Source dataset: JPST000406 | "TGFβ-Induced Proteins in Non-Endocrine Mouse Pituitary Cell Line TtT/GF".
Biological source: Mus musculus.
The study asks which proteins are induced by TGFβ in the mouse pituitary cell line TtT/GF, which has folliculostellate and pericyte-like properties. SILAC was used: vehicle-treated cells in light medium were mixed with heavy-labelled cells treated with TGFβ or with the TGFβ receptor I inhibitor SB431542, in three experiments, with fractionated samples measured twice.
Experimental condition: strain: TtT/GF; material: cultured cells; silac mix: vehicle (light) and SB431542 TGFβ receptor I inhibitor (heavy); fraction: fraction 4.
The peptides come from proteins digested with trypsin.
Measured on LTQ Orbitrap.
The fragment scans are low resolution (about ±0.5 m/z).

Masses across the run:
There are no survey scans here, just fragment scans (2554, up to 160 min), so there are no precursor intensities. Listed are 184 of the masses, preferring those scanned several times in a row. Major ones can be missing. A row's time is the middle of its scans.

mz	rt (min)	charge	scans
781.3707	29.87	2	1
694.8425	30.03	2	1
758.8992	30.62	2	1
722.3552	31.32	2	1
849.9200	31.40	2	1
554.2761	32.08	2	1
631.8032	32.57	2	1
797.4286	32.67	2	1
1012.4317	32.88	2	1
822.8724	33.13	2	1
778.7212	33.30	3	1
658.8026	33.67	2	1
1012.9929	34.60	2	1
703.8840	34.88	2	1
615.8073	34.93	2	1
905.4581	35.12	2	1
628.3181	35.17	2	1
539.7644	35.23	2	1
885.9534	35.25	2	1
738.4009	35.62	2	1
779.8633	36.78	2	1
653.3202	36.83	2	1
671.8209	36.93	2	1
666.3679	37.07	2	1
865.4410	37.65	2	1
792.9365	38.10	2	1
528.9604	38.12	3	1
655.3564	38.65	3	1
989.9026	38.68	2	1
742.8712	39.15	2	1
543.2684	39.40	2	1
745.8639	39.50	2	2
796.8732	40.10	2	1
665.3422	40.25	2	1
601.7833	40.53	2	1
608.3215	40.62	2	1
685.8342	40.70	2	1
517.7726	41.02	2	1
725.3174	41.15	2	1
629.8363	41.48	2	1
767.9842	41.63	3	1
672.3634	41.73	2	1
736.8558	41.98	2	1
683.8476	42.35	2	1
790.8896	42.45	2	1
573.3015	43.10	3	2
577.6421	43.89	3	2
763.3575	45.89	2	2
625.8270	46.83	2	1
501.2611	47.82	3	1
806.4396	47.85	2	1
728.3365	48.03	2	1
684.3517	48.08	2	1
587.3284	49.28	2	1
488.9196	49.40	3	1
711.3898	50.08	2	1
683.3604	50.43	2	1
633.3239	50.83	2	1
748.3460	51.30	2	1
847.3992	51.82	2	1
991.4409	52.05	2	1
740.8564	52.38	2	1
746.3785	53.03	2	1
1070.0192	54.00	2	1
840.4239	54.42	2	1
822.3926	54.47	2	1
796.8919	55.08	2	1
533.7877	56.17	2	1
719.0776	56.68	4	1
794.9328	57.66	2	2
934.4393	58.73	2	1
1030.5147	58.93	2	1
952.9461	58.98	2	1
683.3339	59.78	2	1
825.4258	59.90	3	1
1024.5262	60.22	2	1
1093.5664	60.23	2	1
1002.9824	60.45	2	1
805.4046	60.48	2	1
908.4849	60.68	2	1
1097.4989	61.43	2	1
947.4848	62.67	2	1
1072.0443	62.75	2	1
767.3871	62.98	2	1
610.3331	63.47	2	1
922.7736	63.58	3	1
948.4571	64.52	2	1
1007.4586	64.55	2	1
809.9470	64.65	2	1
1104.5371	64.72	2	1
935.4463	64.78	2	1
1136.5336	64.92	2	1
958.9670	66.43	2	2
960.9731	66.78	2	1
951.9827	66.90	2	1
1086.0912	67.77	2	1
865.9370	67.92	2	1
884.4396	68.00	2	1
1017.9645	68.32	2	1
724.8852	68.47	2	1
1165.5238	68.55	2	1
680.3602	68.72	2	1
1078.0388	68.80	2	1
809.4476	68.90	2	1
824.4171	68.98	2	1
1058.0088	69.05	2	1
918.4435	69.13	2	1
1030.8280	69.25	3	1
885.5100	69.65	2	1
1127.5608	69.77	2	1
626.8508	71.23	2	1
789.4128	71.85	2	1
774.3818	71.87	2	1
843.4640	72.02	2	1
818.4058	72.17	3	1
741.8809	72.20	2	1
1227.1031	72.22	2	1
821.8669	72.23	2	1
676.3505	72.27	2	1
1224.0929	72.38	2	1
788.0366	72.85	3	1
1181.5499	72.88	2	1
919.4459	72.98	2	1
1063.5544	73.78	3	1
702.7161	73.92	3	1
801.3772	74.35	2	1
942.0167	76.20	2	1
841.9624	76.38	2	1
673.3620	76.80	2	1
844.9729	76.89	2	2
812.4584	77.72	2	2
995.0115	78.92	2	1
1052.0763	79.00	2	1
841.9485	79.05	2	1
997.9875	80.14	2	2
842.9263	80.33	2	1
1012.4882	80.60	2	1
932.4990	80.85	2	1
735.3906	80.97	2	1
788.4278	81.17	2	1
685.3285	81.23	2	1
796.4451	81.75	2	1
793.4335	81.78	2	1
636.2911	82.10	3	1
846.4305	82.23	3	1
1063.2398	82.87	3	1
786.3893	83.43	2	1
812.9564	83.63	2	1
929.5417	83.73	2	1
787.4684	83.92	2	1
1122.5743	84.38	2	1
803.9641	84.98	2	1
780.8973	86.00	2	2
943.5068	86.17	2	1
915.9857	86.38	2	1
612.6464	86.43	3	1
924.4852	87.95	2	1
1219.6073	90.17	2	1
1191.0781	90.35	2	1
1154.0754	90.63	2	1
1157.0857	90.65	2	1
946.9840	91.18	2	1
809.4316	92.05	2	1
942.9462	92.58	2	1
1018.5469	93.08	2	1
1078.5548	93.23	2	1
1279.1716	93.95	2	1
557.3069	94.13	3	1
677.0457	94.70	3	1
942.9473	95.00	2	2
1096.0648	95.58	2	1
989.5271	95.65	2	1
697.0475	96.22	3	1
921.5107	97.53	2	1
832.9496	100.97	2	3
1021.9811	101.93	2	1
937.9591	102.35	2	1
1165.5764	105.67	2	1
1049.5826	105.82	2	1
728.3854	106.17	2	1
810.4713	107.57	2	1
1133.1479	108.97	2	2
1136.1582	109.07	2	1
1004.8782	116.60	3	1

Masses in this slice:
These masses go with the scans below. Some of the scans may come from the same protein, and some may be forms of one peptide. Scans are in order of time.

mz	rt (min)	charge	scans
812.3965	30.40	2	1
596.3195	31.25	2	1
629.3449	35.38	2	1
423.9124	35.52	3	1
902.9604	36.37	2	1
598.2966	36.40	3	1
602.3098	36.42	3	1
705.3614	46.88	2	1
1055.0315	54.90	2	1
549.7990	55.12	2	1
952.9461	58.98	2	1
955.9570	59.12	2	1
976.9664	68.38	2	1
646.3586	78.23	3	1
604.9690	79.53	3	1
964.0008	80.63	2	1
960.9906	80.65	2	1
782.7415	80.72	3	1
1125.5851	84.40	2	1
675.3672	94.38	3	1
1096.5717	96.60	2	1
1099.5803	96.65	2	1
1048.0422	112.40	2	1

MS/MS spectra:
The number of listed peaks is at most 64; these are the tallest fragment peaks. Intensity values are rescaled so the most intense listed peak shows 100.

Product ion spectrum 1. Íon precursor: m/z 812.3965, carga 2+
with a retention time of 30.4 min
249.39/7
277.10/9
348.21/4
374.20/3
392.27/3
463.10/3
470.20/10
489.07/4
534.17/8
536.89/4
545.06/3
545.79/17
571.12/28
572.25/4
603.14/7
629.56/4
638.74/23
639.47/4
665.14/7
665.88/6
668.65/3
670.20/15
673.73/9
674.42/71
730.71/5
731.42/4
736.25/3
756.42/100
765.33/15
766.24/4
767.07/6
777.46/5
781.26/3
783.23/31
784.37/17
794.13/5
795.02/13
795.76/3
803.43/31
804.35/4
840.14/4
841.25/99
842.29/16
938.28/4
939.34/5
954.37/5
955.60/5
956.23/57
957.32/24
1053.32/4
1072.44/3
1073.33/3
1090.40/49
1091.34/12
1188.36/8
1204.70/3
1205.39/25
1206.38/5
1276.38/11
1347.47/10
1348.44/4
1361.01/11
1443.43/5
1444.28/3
ID: YLAADK(+6.02)DGNVTC(+57.02)ER(+6.02)
Confidence: 0.99
Peak assignments: 841.25 = y7, 674.42 = y12++, 956.23 = y8, 1090.40 = y9, 783.23 = b7, 803.43 = p-H2O++, 571.12 = y4, 1205.39 = y10, 957.32 = y8 M+1, 638.74 = y11++, 545.79 = y9++, 842.29 = y7 M+1, 670.20 = y5, 765.33 = b7-H2O, 1091.34 = y9 M+1, 1276.38 = y11, 470.20 = y3, 1347.47 = y12, 277.10 = b2, 534.17 = b5, 1188.36 = y10-NH3, 603.14 = y10++, 1443.43 = b13, 954.37 = b9, 730.71 = y13++, 1206.38 = y10 M+1, 939.34 = y8-NH3, 572.25 = y4 M+1, 938.28 = y8-H2O, 1348.44 = y12 M+1, 1053.32 = b10, 348.21 = b3, 1072.44 = y9-H2O, 1444.28 = b13 M+1

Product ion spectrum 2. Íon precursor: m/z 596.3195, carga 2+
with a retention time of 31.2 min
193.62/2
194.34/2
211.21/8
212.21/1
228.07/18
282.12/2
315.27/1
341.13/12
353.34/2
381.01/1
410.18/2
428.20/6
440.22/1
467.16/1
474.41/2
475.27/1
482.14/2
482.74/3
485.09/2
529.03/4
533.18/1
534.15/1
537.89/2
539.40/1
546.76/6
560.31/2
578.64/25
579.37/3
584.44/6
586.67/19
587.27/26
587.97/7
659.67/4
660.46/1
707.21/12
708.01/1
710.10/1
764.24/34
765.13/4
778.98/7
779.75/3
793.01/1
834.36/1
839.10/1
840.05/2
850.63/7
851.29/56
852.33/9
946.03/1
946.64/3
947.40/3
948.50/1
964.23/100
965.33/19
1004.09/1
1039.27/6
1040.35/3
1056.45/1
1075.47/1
ID: VQLSGPQEAEK(+6.02)
Confidence: 0.99
Peak assignments: 964.23 = y9, 851.29 = y8, 764.24 = y7, 587.27 = p-H2O++, 965.33 = y9 M+1, 228.07 = b2, 341.13 = b3, 707.21 = y6, 852.33 = y8 M+1, 428.20 = b4, 546.76 = y10++, 1039.27 = b10, 765.13 = y7 M+1, 482.74 = y9++, 947.40 = y9-NH3, 1040.35 = b10 M+1, 482.14 = y4, 485.09 = b5, 410.18 = b4-H2O, 708.01 = y6 M+1, 948.50 = y9-NH3 M+1

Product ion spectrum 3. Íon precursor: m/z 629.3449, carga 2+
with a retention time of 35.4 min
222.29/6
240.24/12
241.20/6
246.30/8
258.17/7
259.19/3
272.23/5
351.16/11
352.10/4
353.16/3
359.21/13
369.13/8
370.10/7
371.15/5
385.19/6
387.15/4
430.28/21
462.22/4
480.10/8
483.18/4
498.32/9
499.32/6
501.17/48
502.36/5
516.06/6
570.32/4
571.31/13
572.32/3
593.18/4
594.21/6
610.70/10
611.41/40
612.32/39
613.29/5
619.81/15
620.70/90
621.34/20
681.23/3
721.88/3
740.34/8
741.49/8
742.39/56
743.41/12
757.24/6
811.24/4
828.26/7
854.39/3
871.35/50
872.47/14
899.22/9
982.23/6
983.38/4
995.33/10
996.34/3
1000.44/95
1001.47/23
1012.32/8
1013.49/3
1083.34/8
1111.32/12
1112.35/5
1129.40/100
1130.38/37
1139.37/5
ID: KEEELQAALAR
Confidence: 0.99
Peak assignments: 1129.40 = y10, 1000.44 = y9, 620.70 = p-H2O++, 742.39 = y7, 871.35 = y8, 501.17 = y5, 1130.38 = y10 M+1, 1001.47 = y9 M+1, 430.28 = y4, 872.47 = y8 M+1, 359.21 = y3, 1111.32 = y10-H2O, 743.41 = y7 M+1, 995.33 = b9-NH3, 899.22 = b8, 1083.34 = b10, 1012.32 = b9, 369.13 = b3-H2O, 740.34 = b6-NH3, 258.17 = b2, 828.26 = b7, 757.24 = b6, 516.06 = b4, 502.36 = y5 M+1, 811.24 = b7-NH3, 483.18 = y5-H2O, 387.15 = b3, 1013.49 = b9 M+1, 996.34 = b9-NH3 M+1, 854.39 = y8-NH3

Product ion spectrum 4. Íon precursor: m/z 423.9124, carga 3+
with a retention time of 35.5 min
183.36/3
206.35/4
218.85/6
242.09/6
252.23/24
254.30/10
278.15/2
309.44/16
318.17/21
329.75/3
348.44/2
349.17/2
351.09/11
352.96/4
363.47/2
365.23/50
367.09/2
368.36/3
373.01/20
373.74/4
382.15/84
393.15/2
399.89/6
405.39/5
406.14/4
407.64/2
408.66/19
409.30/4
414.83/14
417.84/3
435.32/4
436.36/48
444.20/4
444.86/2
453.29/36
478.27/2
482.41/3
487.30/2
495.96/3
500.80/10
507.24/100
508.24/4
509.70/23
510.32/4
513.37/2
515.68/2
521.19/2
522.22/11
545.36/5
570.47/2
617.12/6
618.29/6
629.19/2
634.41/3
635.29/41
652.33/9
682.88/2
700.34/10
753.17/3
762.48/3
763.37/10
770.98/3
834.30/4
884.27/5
ID: K(+6.02)EEELQAALAR(+6.02)
Confidence: 0.99
Peak assignments: 507.24 = y5, 382.15 = b6++, 365.23 = y3, 436.36 = y4, 635.29 = b5 or y6, 453.29 = b8++, 252.23 = y2, 509.70 = b9++, 318.17 = b5++ or y6++, 408.66 = b7-H2O++, 522.22 = b4, 254.30 = y5++, 500.80 = b9-H2O++, 763.37 = b6, 545.36 = b10++, 508.24 = y5 M+1, 393.15 = b3

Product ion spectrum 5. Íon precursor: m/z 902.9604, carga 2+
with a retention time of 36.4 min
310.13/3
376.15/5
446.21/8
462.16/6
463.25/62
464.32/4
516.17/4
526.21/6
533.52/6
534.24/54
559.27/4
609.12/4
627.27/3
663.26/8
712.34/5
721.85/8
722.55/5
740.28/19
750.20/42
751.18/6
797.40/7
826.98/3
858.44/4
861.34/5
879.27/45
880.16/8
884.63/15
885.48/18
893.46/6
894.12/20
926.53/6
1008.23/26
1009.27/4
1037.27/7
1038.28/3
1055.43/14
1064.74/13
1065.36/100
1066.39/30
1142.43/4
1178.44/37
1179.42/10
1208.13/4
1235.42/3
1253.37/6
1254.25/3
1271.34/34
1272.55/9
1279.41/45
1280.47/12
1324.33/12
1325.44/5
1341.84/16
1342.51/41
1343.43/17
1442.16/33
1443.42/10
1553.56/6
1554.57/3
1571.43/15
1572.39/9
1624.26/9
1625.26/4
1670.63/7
ID: K(+6.02)VEYTLGEESEAPGQR(+6.02)
Confidence: 0.99
Peak assignments: 1065.36 = y10, 463.25 = y4, 534.24 = y5, 1279.41 = y12, 879.27 = y8, 750.20 = y7, 1342.51 = b12, 1178.44 = y11, 1271.34 = b11, 1066.39 = y10 M+1, 1008.23 = y9, 894.12 = p-H2O++, 740.28 = b6, 1343.43 = b12 M+1, 1571.43 = y14, 1055.43 = b9, 1280.47 = y12 M+1, 1179.42 = y11 M+1, 1572.39 = y14 M+1, 880.16 = y8 M+1, 663.26 = y6, 721.85 = y13++, 1670.63 = y15, 797.40 = b7, 1037.27 = b9-H2O, 1553.56 = y14-H2O, 926.53 = b8, 1253.37 = b11-H2O, 751.18 = y7 M+1, 526.21 = b4, 861.34 = y8-H2O, 712.34 = a6, 464.32 = y4 M+1, 609.12 = b5-H2O, 516.17 = y5-H2O, 1009.27 = y9 M+1, 1142.43 = b10, 627.27 = b5, 1254.25 = b11-H2O M+1

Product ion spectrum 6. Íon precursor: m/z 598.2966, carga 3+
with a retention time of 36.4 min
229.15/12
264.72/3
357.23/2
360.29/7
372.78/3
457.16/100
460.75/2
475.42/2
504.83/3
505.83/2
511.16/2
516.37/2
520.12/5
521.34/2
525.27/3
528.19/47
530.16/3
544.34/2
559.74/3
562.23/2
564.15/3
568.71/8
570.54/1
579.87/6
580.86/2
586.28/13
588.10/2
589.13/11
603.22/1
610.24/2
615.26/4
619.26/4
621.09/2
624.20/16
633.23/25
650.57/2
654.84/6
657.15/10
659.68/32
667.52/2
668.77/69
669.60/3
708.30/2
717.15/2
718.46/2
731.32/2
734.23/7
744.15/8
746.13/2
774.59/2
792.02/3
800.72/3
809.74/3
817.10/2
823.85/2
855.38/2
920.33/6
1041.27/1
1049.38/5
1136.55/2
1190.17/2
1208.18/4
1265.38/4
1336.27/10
ID: KVEYTLGEESEAPGQR
Confidence: 0.99
Peak assignments: 457.16 = y4, 668.77 = b12++, 528.19 = y5, 659.68 = b12-H2O++, 633.23 = b11++, 624.20 = b11-H2O++, 229.15 = y4++, 657.15 = y6, 568.71 = b10++, 744.15 = y7, 734.23 = b6, 920.33 = b8, 1049.38 = b9, 520.12 = b4, 1265.38 = b11, 809.74 = b15++, 800.72 = b15-H2O++, 525.27 = b9++, 559.74 = b10-H2O++, 530.16 = y10++, 621.09 = b5, 460.75 = b8++, 511.16 = y5-NH3

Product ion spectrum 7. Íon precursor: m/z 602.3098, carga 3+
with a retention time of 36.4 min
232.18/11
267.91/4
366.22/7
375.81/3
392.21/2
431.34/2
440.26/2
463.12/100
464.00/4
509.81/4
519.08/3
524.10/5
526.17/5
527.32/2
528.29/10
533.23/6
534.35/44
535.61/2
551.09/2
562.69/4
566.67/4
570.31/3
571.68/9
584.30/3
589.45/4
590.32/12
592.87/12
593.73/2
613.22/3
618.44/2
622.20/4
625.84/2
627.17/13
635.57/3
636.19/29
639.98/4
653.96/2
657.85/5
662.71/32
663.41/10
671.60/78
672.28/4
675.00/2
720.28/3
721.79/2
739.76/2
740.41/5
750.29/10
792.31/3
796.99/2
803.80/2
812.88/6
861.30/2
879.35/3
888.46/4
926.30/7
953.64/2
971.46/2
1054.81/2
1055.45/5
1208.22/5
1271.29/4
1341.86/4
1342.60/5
Same neutral mass as scan 5, in a different charge state and at about the same time. Recurring here: that scan's b9, b12, y4, y5, y6, y7, y8 and y13++.
ID: K(+6.02)VEYTLGEESEAPGQR(+6.02)
Confidence: 0.99
Peak assignments: 463.12 = y4, 671.60 = b12++, 534.35 = y5, 662.71 = b12-H2O++, 636.19 = b11++, 627.17 = b5, 232.18 = y4++, 750.29 = y7, 663.41 = y6, 528.29 = b9++, 571.68 = b10++, 926.30 = b8, 366.22 = y3, 533.23 = y10++, 812.88 = b15++, 1342.60 = b12, 1055.45 = b9, 526.17 = b4, 740.41 = b6, 464.00 = y4 M+1, 879.35 = y8, 720.28 = b13++, 375.81 = y7++, 721.79 = y13++, 440.26 = y8++, 527.32 = b4 M+1

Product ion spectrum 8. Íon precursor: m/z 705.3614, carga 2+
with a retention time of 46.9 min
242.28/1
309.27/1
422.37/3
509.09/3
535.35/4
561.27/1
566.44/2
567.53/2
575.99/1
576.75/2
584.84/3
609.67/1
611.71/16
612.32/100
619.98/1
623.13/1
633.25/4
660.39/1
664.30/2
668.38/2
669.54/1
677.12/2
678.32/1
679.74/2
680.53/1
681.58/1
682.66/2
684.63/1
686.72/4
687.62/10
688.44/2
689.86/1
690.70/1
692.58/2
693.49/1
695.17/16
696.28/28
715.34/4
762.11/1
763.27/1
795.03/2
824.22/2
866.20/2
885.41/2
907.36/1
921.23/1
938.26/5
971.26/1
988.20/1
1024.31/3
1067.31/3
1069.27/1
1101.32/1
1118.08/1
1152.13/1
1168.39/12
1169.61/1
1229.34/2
ID: LQTENC(+57.02)ELLQR(+6.02)
Confidence: 0.98
Peak assignments: 696.28 = p-H2O++, 1168.39 = y9, 938.26 = y7, 535.35 = y4, 1067.31 = y8, 584.84 = y9++, 422.37 = y3

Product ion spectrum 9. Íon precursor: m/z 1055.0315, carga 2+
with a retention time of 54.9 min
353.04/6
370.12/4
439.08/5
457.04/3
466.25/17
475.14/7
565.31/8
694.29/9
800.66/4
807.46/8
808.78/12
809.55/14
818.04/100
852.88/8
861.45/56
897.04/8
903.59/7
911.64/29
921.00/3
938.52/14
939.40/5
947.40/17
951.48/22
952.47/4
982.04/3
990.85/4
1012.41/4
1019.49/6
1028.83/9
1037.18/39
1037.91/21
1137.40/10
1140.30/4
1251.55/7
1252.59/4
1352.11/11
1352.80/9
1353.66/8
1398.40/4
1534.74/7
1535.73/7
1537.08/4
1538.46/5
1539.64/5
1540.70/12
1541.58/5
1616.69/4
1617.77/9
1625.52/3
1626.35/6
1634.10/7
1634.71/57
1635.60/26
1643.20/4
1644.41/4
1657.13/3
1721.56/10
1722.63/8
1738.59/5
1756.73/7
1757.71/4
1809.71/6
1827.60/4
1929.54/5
ID: SQTASPGQTNGEGSLEVLATR(+6.02)
Confidence: 0.99
Peak assignments: 818.04 = y16++, 1634.71 = y16, 861.45 = y17++, 1635.60 = y16 M+1, 951.48 = y9, 466.25 = y4, 947.40 = y19++, 938.52 = y19-H2O++, 808.78 = y16-H2O++, 1137.40 = y11, 694.29 = y6, 1352.80 = y13, 1617.77 = y16-NH3, 807.46 = y7, 1353.66 = y13 M+1, 565.31 = y5, 897.04 = y18++, 475.14 = b5, 1251.55 = y12, 1756.73 = b18, 1809.71 = b19-H2O, 353.04 = y3, 1738.59 = b18-H2O, 1252.59 = y12 M+1, 1757.71 = b18 M+1, 1012.41 = b11-NH3, 952.47 = y9 M+1, 1140.30 = b12-H2O, 1616.69 = y16-H2O, 370.12 = b4-H2O, 1625.52 = b17-H2O, 457.04 = b5-H2O

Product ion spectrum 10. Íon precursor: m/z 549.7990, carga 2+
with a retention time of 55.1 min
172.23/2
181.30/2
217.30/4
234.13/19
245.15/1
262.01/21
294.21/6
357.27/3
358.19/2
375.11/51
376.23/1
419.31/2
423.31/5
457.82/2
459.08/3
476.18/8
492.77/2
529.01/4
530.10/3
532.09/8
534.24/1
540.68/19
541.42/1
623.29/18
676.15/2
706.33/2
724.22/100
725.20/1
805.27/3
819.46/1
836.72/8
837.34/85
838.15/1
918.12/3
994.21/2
ID: NFITAEELR(+6.02)
Confidence: 0.99
Peak assignments: 724.22 = y6, 837.34 = y7, 375.11 = b3, 262.01 = b2, 234.13 = a2, 540.68 = p-H2O++, 623.29 = y5, 476.18 = b4, 294.21 = y2, 423.31 = y3, 529.01 = b5-H2O, 918.12 = b8, 357.27 = b3-H2O, 805.27 = b7, 459.08 = b4-NH3, 706.33 = y6-H2O, 181.30 = y1, 676.15 = b6, 725.20 = y6 M+1, 838.15 = y7 M+1, 376.23 = b3 M+1

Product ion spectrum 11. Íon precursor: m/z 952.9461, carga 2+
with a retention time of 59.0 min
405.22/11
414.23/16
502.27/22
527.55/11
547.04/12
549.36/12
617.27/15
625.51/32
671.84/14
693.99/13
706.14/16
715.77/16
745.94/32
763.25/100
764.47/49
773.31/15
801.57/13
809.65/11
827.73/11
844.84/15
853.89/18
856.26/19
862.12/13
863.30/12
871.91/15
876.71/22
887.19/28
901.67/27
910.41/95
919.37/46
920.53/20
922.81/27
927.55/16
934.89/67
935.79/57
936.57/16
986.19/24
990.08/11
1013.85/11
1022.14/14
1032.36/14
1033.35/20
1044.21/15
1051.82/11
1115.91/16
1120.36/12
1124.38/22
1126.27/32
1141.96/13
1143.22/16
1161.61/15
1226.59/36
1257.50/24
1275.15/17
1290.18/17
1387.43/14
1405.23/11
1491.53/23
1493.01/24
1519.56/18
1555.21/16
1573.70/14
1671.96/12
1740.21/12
ID: GPC(+57.02)VSENELGVGGTSQWK
Confidence: 0.90
Peak assignments: 763.25 = y7, 919.37 = y9, 986.19 = b9, 1257.50 = y12-H2O, 1491.53 = y14, 1124.38 = b11-H2O, 920.53 = y9 M+1, 856.26 = b8-NH3, 706.14 = y6, 414.23 = b4, 1161.61 = y11, 1032.36 = y10, 1573.70 = y15-NH3, 862.12 = y8

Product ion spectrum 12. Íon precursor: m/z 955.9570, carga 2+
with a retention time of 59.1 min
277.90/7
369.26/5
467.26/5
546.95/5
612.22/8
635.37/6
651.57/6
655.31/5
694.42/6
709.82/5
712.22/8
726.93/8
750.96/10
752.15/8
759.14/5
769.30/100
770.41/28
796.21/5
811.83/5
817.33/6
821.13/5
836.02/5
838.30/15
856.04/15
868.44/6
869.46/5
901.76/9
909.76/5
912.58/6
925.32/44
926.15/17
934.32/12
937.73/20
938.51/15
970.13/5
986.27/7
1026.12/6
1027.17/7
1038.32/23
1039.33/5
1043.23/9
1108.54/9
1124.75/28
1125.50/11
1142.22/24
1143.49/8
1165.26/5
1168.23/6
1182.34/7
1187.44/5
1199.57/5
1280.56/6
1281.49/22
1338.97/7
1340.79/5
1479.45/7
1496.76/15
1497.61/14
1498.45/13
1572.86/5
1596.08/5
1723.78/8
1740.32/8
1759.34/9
Compared with scan 11, this peptide measures about 6.02 Da heavier. Shared peaks include scan 11's b9. Shifted by that mass: that scan's y6 to 712.22, y7 to 769.30, y8 to 868.44, y9 to 925.32, y10 to 1038.32.
ID: GPC(+57.02)VSENELGVGGTSQWK(+6.02)
Confidence: 0.99
Peak assignments: 769.30 = y7, 925.32 = y9, 770.41 = y7 M+1, 1142.22 = b11, 1038.32 = y10, 1281.49 = y12, 926.15 = y9 M+1, 856.04 = b8-NH3, 1497.61 = y14, 1498.45 = y14 M+1, 1043.23 = b10, 712.22 = y6, 612.22 = b6-H2O, 1182.34 = b12-NH3, 986.27 = b9, 868.44 = y8, 1039.33 = y10 M+1, 655.31 = y5, 467.26 = y3, 1199.57 = b12

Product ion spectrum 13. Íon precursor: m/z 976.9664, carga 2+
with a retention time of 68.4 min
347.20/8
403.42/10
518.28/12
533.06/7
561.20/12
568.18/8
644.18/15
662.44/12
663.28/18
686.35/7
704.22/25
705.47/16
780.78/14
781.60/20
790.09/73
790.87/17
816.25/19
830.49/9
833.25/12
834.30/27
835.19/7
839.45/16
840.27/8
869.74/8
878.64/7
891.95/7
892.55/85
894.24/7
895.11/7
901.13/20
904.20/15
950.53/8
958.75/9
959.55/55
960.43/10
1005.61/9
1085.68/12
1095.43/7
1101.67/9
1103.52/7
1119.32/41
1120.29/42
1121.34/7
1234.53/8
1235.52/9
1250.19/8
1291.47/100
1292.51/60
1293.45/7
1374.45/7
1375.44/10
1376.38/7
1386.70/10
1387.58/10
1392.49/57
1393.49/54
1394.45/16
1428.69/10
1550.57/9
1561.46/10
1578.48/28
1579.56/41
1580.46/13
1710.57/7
ID: FGAVWTGDNTAEWDHLK(+6.02)
Confidence: 0.99
Peak assignments: 1291.47 = y11, 790.09 = y13++, 1292.51 = y11 M+1, 1392.49 = y12, 1393.49 = y12 M+1, 1120.29 = b11, 1119.32 = y9, 1578.48 = y13, 834.30 = b8, 704.22 = y5, 816.25 = b8-H2O or y6-NH3, 839.45 = y14++, 644.18 = b6-H2O, 904.20 = y7, 780.78 = y13-H2O++, 561.20 = b5, 833.25 = y6, 518.28 = y4, 1561.46 = y13-NH3, 1375.44 = y12-NH3, 1550.57 = b14, 1234.53 = y10, 347.20 = a4, 1121.34 = b11 M+1, 835.19 = b8 M+1, 686.35 = y5-H2O, 533.06 = a5, 1376.38 = y12-NH3 M+1, 894.24 = y16-H2O++, 1374.45 = y12-H2O, 1103.52 = b11-NH3

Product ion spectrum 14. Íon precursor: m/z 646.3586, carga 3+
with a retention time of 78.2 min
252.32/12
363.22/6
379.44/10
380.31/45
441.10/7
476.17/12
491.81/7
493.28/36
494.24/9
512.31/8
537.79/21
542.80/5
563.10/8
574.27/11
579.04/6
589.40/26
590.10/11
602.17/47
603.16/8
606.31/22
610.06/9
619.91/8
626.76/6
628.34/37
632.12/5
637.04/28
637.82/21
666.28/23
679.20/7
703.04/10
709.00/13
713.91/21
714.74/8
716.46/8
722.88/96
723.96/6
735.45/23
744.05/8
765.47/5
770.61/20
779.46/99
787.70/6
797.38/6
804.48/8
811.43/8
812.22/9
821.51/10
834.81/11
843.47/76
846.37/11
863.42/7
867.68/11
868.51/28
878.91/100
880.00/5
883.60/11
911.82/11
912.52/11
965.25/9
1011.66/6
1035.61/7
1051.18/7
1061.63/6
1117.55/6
ID: HLLQAPLDDAQEILQAR(+6.02)
Confidence: 0.99
Peak assignments: 878.91 = b16++, 779.46 = b14++, 722.88 = b13++, 843.47 = b15++, 602.17 = b11++, 380.31 = y3, 493.28 = y4, 589.40 = y5-NH3, 666.28 = b12++, 735.45 = y6, 606.31 = y5, 713.91 = b13-H2O++, 537.79 = b10++, 770.61 = b14-H2O++, 252.32 = y2, 494.24 = y4 M+1, 863.42 = y7, 787.70 = y14++, 363.22 = y3-NH3

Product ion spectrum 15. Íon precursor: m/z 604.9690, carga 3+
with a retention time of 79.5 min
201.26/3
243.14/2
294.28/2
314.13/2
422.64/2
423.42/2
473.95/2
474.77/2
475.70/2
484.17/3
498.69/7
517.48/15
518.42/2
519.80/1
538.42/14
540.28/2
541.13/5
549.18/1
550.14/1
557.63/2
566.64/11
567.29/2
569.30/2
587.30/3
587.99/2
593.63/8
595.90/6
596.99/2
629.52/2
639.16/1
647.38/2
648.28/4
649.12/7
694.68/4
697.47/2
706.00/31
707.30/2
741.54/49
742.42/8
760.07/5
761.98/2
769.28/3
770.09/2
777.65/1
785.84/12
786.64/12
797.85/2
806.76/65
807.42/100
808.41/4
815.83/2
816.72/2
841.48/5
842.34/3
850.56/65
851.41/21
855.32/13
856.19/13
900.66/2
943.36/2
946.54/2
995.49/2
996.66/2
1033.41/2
ID: ISMADYVSGELEHVTR(+6.02)
Confidence: 0.99
Peak assignments: 806.76 = y14++, 850.56 = y15++, 741.54 = y13++, 706.00 = y12++, 517.48 = y9++, 538.42 = y14+++, 566.64 = y10++, 201.26 = b2, 946.54 = y8, 1033.41 = y9, 647.38 = y5

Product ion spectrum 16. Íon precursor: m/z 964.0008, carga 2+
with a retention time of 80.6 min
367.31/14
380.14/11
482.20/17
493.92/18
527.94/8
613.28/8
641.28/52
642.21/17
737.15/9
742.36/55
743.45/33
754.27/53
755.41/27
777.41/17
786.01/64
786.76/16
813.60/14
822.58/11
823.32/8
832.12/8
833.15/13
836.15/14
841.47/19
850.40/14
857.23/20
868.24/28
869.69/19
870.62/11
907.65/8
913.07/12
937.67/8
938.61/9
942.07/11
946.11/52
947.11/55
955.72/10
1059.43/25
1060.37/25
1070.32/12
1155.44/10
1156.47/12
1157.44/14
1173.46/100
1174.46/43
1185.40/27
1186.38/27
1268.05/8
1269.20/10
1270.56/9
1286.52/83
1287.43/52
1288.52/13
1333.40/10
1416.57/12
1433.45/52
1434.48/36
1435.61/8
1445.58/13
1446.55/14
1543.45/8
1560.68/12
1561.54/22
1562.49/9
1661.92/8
ID: LNEHFLNTTDFLDTIK(+6.02)
Confidence: 0.99
Peak assignments: 1173.46 = y10, 1286.52 = y11, 786.01 = y13++, 742.36 = y6, 754.27 = b6, 641.28 = b5, 1287.43 = y11 M+1, 1433.45 = y12, 1174.46 = y10 M+1, 1434.48 = y12 M+1, 743.45 = y6 M+1, 868.24 = b7, 1185.40 = b10, 755.41 = b6 M+1, 1059.43 = y9, 857.23 = y7, 493.92 = b4, 642.21 = b5 M+1, 482.20 = y4, 1446.55 = b12 M+1, 1157.44 = a10, 850.40 = b7-H2O or y14++, 367.31 = y3, 1445.58 = b12, 1070.32 = b9, 1156.47 = y10-NH3, 1560.68 = b13, 1416.57 = y12-NH3, 1155.44 = y10-H2O, 737.15 = b6-NH3, 907.65 = y15++, 613.28 = a5, 1543.45 = b13-NH3

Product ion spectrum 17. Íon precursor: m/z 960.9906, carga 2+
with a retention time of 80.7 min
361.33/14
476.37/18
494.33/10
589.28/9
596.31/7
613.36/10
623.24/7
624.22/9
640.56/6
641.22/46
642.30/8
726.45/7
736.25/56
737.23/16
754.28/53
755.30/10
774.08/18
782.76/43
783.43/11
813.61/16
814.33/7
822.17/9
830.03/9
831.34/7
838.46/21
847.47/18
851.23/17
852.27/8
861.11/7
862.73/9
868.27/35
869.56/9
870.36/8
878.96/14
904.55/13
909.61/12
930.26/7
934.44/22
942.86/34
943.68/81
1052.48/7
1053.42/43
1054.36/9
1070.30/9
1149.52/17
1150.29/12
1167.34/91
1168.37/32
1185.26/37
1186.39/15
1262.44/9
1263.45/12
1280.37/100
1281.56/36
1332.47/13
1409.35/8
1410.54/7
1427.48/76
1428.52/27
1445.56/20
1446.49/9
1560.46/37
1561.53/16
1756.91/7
Against scan 16, the neutral mass is about 6.02 Da lighter. Shared peaks include scan 16's b4, b5, b6, b7, b9, b10, b12 and b13. Shifted by that mass: that scan's y3 to 361.33, y6 to 736.25, y9 to 1053.42, y10 to 1167.34, y11 to 1280.37.
ID: LNEHFLNTTDFLDTIK
Confidence: 0.99
Peak assignments: 1280.37 = y11, 1167.34 = y10, 1427.48 = y12, 736.25 = y6, 754.28 = b6, 641.22 = b5, 782.76 = y13++, 1053.42 = y9, 1560.46 = b13, 1185.26 = b10, 1281.56 = y11 M+1, 868.27 = b7, 1168.37 = y10 M+1, 838.46 = y14-H2O++, 1445.56 = b12, 847.47 = y14++, 1149.52 = y10-H2O, 851.23 = y7 or b7-NH3, 1561.53 = b13 M+1, 1186.39 = b10 M+1, 361.33 = y3, 904.55 = y15++, 1332.47 = b11, 1263.45 = y11-NH3, 494.33 = b4, 755.30 = b6 M+1, 624.22 = b5-NH3, 1070.30 = b9, 1262.44 = y11-H2O, 1446.49 = b12 M+1, 589.28 = y5, 1054.36 = y9 M+1, 642.30 = b5 M+1, 623.24 = b5-H2O, 831.34 = b14++, 1052.48 = b9-H2O, 726.45 = a6, 1756.91 = b15-H2O, 640.56 = y11++

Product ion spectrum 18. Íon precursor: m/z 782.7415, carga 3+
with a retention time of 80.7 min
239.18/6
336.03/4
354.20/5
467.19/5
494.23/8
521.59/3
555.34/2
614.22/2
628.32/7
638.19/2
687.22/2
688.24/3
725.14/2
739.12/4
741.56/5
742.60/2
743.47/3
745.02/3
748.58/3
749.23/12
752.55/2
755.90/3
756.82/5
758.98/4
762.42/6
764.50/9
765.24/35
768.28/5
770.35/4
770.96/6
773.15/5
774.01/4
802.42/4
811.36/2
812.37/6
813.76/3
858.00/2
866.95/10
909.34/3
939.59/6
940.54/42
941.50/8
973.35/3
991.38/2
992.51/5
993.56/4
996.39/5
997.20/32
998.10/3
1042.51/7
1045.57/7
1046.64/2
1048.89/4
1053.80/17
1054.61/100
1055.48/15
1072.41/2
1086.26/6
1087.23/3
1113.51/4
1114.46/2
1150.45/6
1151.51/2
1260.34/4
ID: THDIFEDDIFATEAIK(+6.02)PFPK(+6.02)
Confidence: 0.99
Peak assignments: 1054.61 = y18++, 940.54 = y16++, 997.20 = y17++, 749.23 = y19+++, 866.95 = y15++, 494.23 = y4, 628.32 = y5, 1042.51 = y9, 812.37 = y7, 1086.26 = b9, 354.20 = b3, 741.56 = y6, 467.19 = b4, 336.03 = b3-H2O, 802.42 = y14++, 1113.51 = y10, 1048.89 = b18++, 1087.23 = b9 M+1, 745.02 = y13++, 973.35 = b8, 742.60 = y6 M+1, 1114.46 = y10 M+1, 614.22 = b5

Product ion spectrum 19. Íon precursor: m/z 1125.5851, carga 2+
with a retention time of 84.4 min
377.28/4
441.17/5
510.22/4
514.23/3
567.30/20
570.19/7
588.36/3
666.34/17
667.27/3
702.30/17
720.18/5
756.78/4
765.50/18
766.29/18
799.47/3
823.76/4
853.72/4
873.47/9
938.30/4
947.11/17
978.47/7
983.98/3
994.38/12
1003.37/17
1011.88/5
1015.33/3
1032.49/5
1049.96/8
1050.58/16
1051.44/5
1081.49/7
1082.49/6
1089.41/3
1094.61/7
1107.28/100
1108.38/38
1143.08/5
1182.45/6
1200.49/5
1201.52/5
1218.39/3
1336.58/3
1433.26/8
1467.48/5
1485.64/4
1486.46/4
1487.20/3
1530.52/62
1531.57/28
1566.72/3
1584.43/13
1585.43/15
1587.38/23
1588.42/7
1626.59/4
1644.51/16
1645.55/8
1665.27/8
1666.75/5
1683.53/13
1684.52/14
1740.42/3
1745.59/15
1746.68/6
ID: IMLFTGGPPTQGPGMVVGDELK(+6.02)
Confidence: 0.99
Peak assignments: 1107.28 = y11, 1530.52 = y15, 1108.38 = y11 M+1, 1531.57 = y15 M+1, 1587.38 = y16, 567.30 = y5, 766.29 = y15++, 947.11 = y19++, 1003.37 = y20++, 702.30 = b7-H2O, 666.34 = y6, 1644.51 = y17, 1585.43 = b16 M+1, 1745.59 = y18, 1684.52 = b17 M+1, 1683.53 = b17, 1584.43 = b16, 994.38 = y20-H2O++, 873.47 = y18++, 1433.26 = y14, 1645.55 = y17 M+1, 1588.42 = y16 M+1, 1746.68 = y18 M+1, 1182.45 = b12-H2O, 1467.48 = b15-H2O, 1666.75 = b17-NH3, 1200.49 = b12, 720.18 = b7, 510.22 = y4, 1485.64 = b15, 1486.46 = b15 M+1, 1626.59 = y17-H2O, 1218.39 = y12-NH3, 1740.42 = b18, 667.27 = y6 M+1, 1089.41 = y11-H2O, 1015.33 = b10

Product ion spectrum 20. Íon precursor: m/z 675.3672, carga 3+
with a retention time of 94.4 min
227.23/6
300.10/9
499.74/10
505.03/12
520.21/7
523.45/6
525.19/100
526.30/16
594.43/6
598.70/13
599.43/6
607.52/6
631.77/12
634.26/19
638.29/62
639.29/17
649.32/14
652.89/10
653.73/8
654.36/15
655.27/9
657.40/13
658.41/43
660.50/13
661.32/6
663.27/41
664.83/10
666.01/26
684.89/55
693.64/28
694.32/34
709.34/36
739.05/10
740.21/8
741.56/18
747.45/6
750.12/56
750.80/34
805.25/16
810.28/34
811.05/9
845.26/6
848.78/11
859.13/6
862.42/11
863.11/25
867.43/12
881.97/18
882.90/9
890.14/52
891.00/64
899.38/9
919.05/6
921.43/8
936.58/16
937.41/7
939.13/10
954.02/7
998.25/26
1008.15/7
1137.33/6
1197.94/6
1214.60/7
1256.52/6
ID: IIGLDQVAGMSETALPGAFK(+6.02)
Confidence: 0.99
Peak assignments: 525.19 = y5, 638.29 = y6, 750.12 = b15++, 684.89 = b14-H2O++, 658.41 = b13++, 709.34 = y7, 810.28 = y8 or b8, 694.32 = b14++, 998.25 = b10, 863.11 = b18++, 634.26 = y13-H2O++, 639.29 = y6 M+1, 936.58 = b19++, 805.25 = y16-H2O++, 526.30 = y5 M+1, 649.32 = b13-H2O++, 598.70 = b12-H2O++ or y12-H2O++, 867.43 = b9, 499.74 = b10++, 300.10 = y2, 899.38 = y18++, 921.43 = y9-H2O, 227.23 = b2

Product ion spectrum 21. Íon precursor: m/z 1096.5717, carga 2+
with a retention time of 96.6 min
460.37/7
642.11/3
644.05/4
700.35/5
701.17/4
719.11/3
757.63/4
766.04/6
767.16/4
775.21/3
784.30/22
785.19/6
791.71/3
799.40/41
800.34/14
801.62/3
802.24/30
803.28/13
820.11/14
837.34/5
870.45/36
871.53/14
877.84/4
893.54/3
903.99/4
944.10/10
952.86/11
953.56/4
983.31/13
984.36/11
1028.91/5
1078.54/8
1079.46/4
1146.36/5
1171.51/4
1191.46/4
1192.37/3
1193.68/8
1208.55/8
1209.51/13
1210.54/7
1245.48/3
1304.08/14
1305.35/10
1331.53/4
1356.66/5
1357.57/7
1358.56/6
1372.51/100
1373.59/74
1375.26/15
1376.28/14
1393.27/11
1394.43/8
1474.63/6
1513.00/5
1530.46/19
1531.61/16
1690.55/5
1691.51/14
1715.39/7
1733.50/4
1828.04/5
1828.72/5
ID: TWTLC(+57.02)GTPEYLAPEIILSK
Confidence: 0.99
Peak assignments: 1372.51 = y12, 1373.59 = y12 M+1, 799.40 = y7, 870.45 = y8, 802.24 = b7-H2O, 1530.46 = y14, 1531.61 = y14 M+1, 1375.26 = b12-H2O, 800.34 = y7 M+1, 871.53 = y8 M+1, 1376.28 = b12-H2O M+1, 820.11 = b7, 983.31 = y9, 803.28 = b7-H2O M+1, 1209.51 = b10, 952.86 = y17++, 1393.27 = b12, 1394.43 = b12 M+1, 1210.54 = b10 M+1, 1690.55 = y15, 1146.36 = y10, 644.05 = b5-H2O, 1191.46 = b10-H2O, 1192.37 = b10-H2O M+1, 719.11 = b6

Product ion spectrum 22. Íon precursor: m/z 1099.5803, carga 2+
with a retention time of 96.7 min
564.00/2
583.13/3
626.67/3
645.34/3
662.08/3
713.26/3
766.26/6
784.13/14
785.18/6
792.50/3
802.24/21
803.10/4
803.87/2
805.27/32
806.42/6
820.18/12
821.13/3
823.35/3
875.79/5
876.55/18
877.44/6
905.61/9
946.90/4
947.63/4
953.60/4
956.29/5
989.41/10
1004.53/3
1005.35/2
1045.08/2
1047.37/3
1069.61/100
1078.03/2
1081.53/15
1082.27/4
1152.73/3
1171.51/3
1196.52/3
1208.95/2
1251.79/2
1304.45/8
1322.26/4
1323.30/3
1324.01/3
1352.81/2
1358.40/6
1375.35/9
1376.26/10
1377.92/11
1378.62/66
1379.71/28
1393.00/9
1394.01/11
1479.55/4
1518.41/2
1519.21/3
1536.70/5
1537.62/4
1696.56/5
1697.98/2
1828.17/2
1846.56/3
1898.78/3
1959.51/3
Compared with scan 21, this peptide measures about 6.02 Da heavier. Shared peaks include scan 21's b7. Shifted by that mass: that scan's y7 to 805.27, y8 to 876.55, y9 to 989.41, y10 to 1152.73, y12 to 1378.62.
ID: TWTLC(+57.02)GTPEYLAPEIILSK(+6.02)
Confidence: 0.99
Peak assignments: 1378.62 = y12, 805.27 = y7, 1379.71 = y12 M+1, 802.24 = b7-H2O, 876.55 = y8, 820.18 = b7, 989.41 = y9, 1375.35 = b12-H2O, 905.61 = y16++, 1304.45 = b11-H2O, 806.42 = y7 M+1, 877.44 = y8 M+1, 1536.70 = y14, 1479.55 = y13, 803.10 = b7-H2O M+1, 1537.62 = y14 M+1, 1322.26 = b11, 1323.30 = b11 M+1, 1152.73 = y10, 662.08 = b5, 821.13 = b7 M+1

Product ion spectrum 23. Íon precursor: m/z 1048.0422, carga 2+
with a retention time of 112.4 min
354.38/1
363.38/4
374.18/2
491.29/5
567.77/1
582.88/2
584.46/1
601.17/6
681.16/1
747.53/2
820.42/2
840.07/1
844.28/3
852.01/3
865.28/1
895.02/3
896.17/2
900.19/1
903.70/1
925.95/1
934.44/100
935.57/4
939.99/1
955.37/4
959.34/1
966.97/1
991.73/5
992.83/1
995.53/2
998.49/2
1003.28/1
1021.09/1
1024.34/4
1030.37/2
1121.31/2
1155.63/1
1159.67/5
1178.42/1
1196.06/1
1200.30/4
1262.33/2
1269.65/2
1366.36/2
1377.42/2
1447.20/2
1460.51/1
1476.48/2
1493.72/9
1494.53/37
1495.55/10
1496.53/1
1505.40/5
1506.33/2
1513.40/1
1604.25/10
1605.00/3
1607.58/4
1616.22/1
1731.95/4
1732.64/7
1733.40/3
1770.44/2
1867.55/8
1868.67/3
ID: VQPYLPELMEC(+57.02)MLQPLK(+6.02)
Confidence: 0.99
Peak assignments: 934.44 = y15++, 1494.53 = y12, 1495.55 = y12 M+1, 1867.55 = y15, 1732.64 = b14, 601.17 = b5, 491.29 = y4, 1024.34 = y8, 1607.58 = y13, 1200.30 = b10, 1868.67 = y15 M+1

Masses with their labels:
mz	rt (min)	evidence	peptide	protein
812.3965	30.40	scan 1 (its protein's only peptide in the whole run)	YLAADK(+6.02)DGNVTC(+57.02)ER(+6.02)	Fscn1 (rests on one peptide)
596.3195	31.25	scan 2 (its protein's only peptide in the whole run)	VQLSGPQEAEK(+6.02)	Cops3 (rests on one peptide)
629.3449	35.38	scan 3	KEEELQAALAR	Myh9 (or a close relative)
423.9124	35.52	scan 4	K(+6.02)EEELQAALAR(+6.02)	Myh9 (or a close relative)
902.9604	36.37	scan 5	K(+6.02)VEYTLGEESEAPGQR(+6.02)	Eif4g1
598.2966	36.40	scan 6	KVEYTLGEESEAPGQR	Eif4g1
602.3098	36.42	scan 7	K(+6.02)VEYTLGEESEAPGQR(+6.02)	Eif4g1
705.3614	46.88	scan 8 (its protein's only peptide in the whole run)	LQTENC(+57.02)ELLQR(+6.02)	Uso1 (rests on one peptide)
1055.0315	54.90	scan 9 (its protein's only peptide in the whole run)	SQTASPGQTNGEGSLEVLATR(+6.02)	Pdlim2 (rests on one peptide)
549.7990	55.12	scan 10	NFITAEELR(+6.02)	Actn4
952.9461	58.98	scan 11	GPC(+57.02)VSENELGVGGTSQWK	Sec23b
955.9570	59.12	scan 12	GPC(+57.02)VSENELGVGGTSQWK(+6.02)	Sec23b
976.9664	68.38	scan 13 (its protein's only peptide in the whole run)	FGAVWTGDNTAEWDHLK(+6.02)	Ganab (rests on one peptide)
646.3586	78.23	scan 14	HLLQAPLDDAQEILQAR(+6.02)	Sec23b
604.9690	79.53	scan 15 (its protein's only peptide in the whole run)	ISMADYVSGELEHVTR(+6.02)	Pfkl (rests on one peptide)
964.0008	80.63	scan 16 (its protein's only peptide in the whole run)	LNEHFLNTTDFLDTIK(+6.02)	Idh2 (rests on one peptide)
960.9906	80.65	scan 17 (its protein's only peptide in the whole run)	LNEHFLNTTDFLDTIK	Idh2 (rests on one peptide)
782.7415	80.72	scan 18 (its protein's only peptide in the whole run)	THDIFEDDIFATEAIK(+6.02)PFPK(+6.02)	Washc2 (rests on one peptide)
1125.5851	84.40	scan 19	IMLFTGGPPTQGPGMVVGDELK(+6.02)	Sec23b
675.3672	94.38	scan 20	IIGLDQVAGMSETALPGAFK(+6.02)	Myh9
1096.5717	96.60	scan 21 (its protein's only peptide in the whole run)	TWTLC(+57.02)GTPEYLAPEIILSK	Prkaca (or a close relative) (rests on one peptide)
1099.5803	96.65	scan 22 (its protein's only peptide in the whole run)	TWTLC(+57.02)GTPEYLAPEIILSK(+6.02)	Prkaca (or a close relative) (rests on one peptide)
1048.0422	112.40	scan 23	VQPYLPELMEC(+57.02)MLQPLK(+6.02)	Ipo4

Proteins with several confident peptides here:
- Scans 3, 4 and 20: 2 peptides of Myosin-9 (Myh9, Q8VDD5). These scans cover residues 618-637 and 1081-1091 of its 1960 residues. 1 of the peptides could also come from a close relative.
- Scans 11, 12, 14 and 19: 3 peptides of Protein transport protein Sec23B (Sec23b, Q9D662). These scans cover residues 288-309, 432-449 and 685-701 of its 767 residues.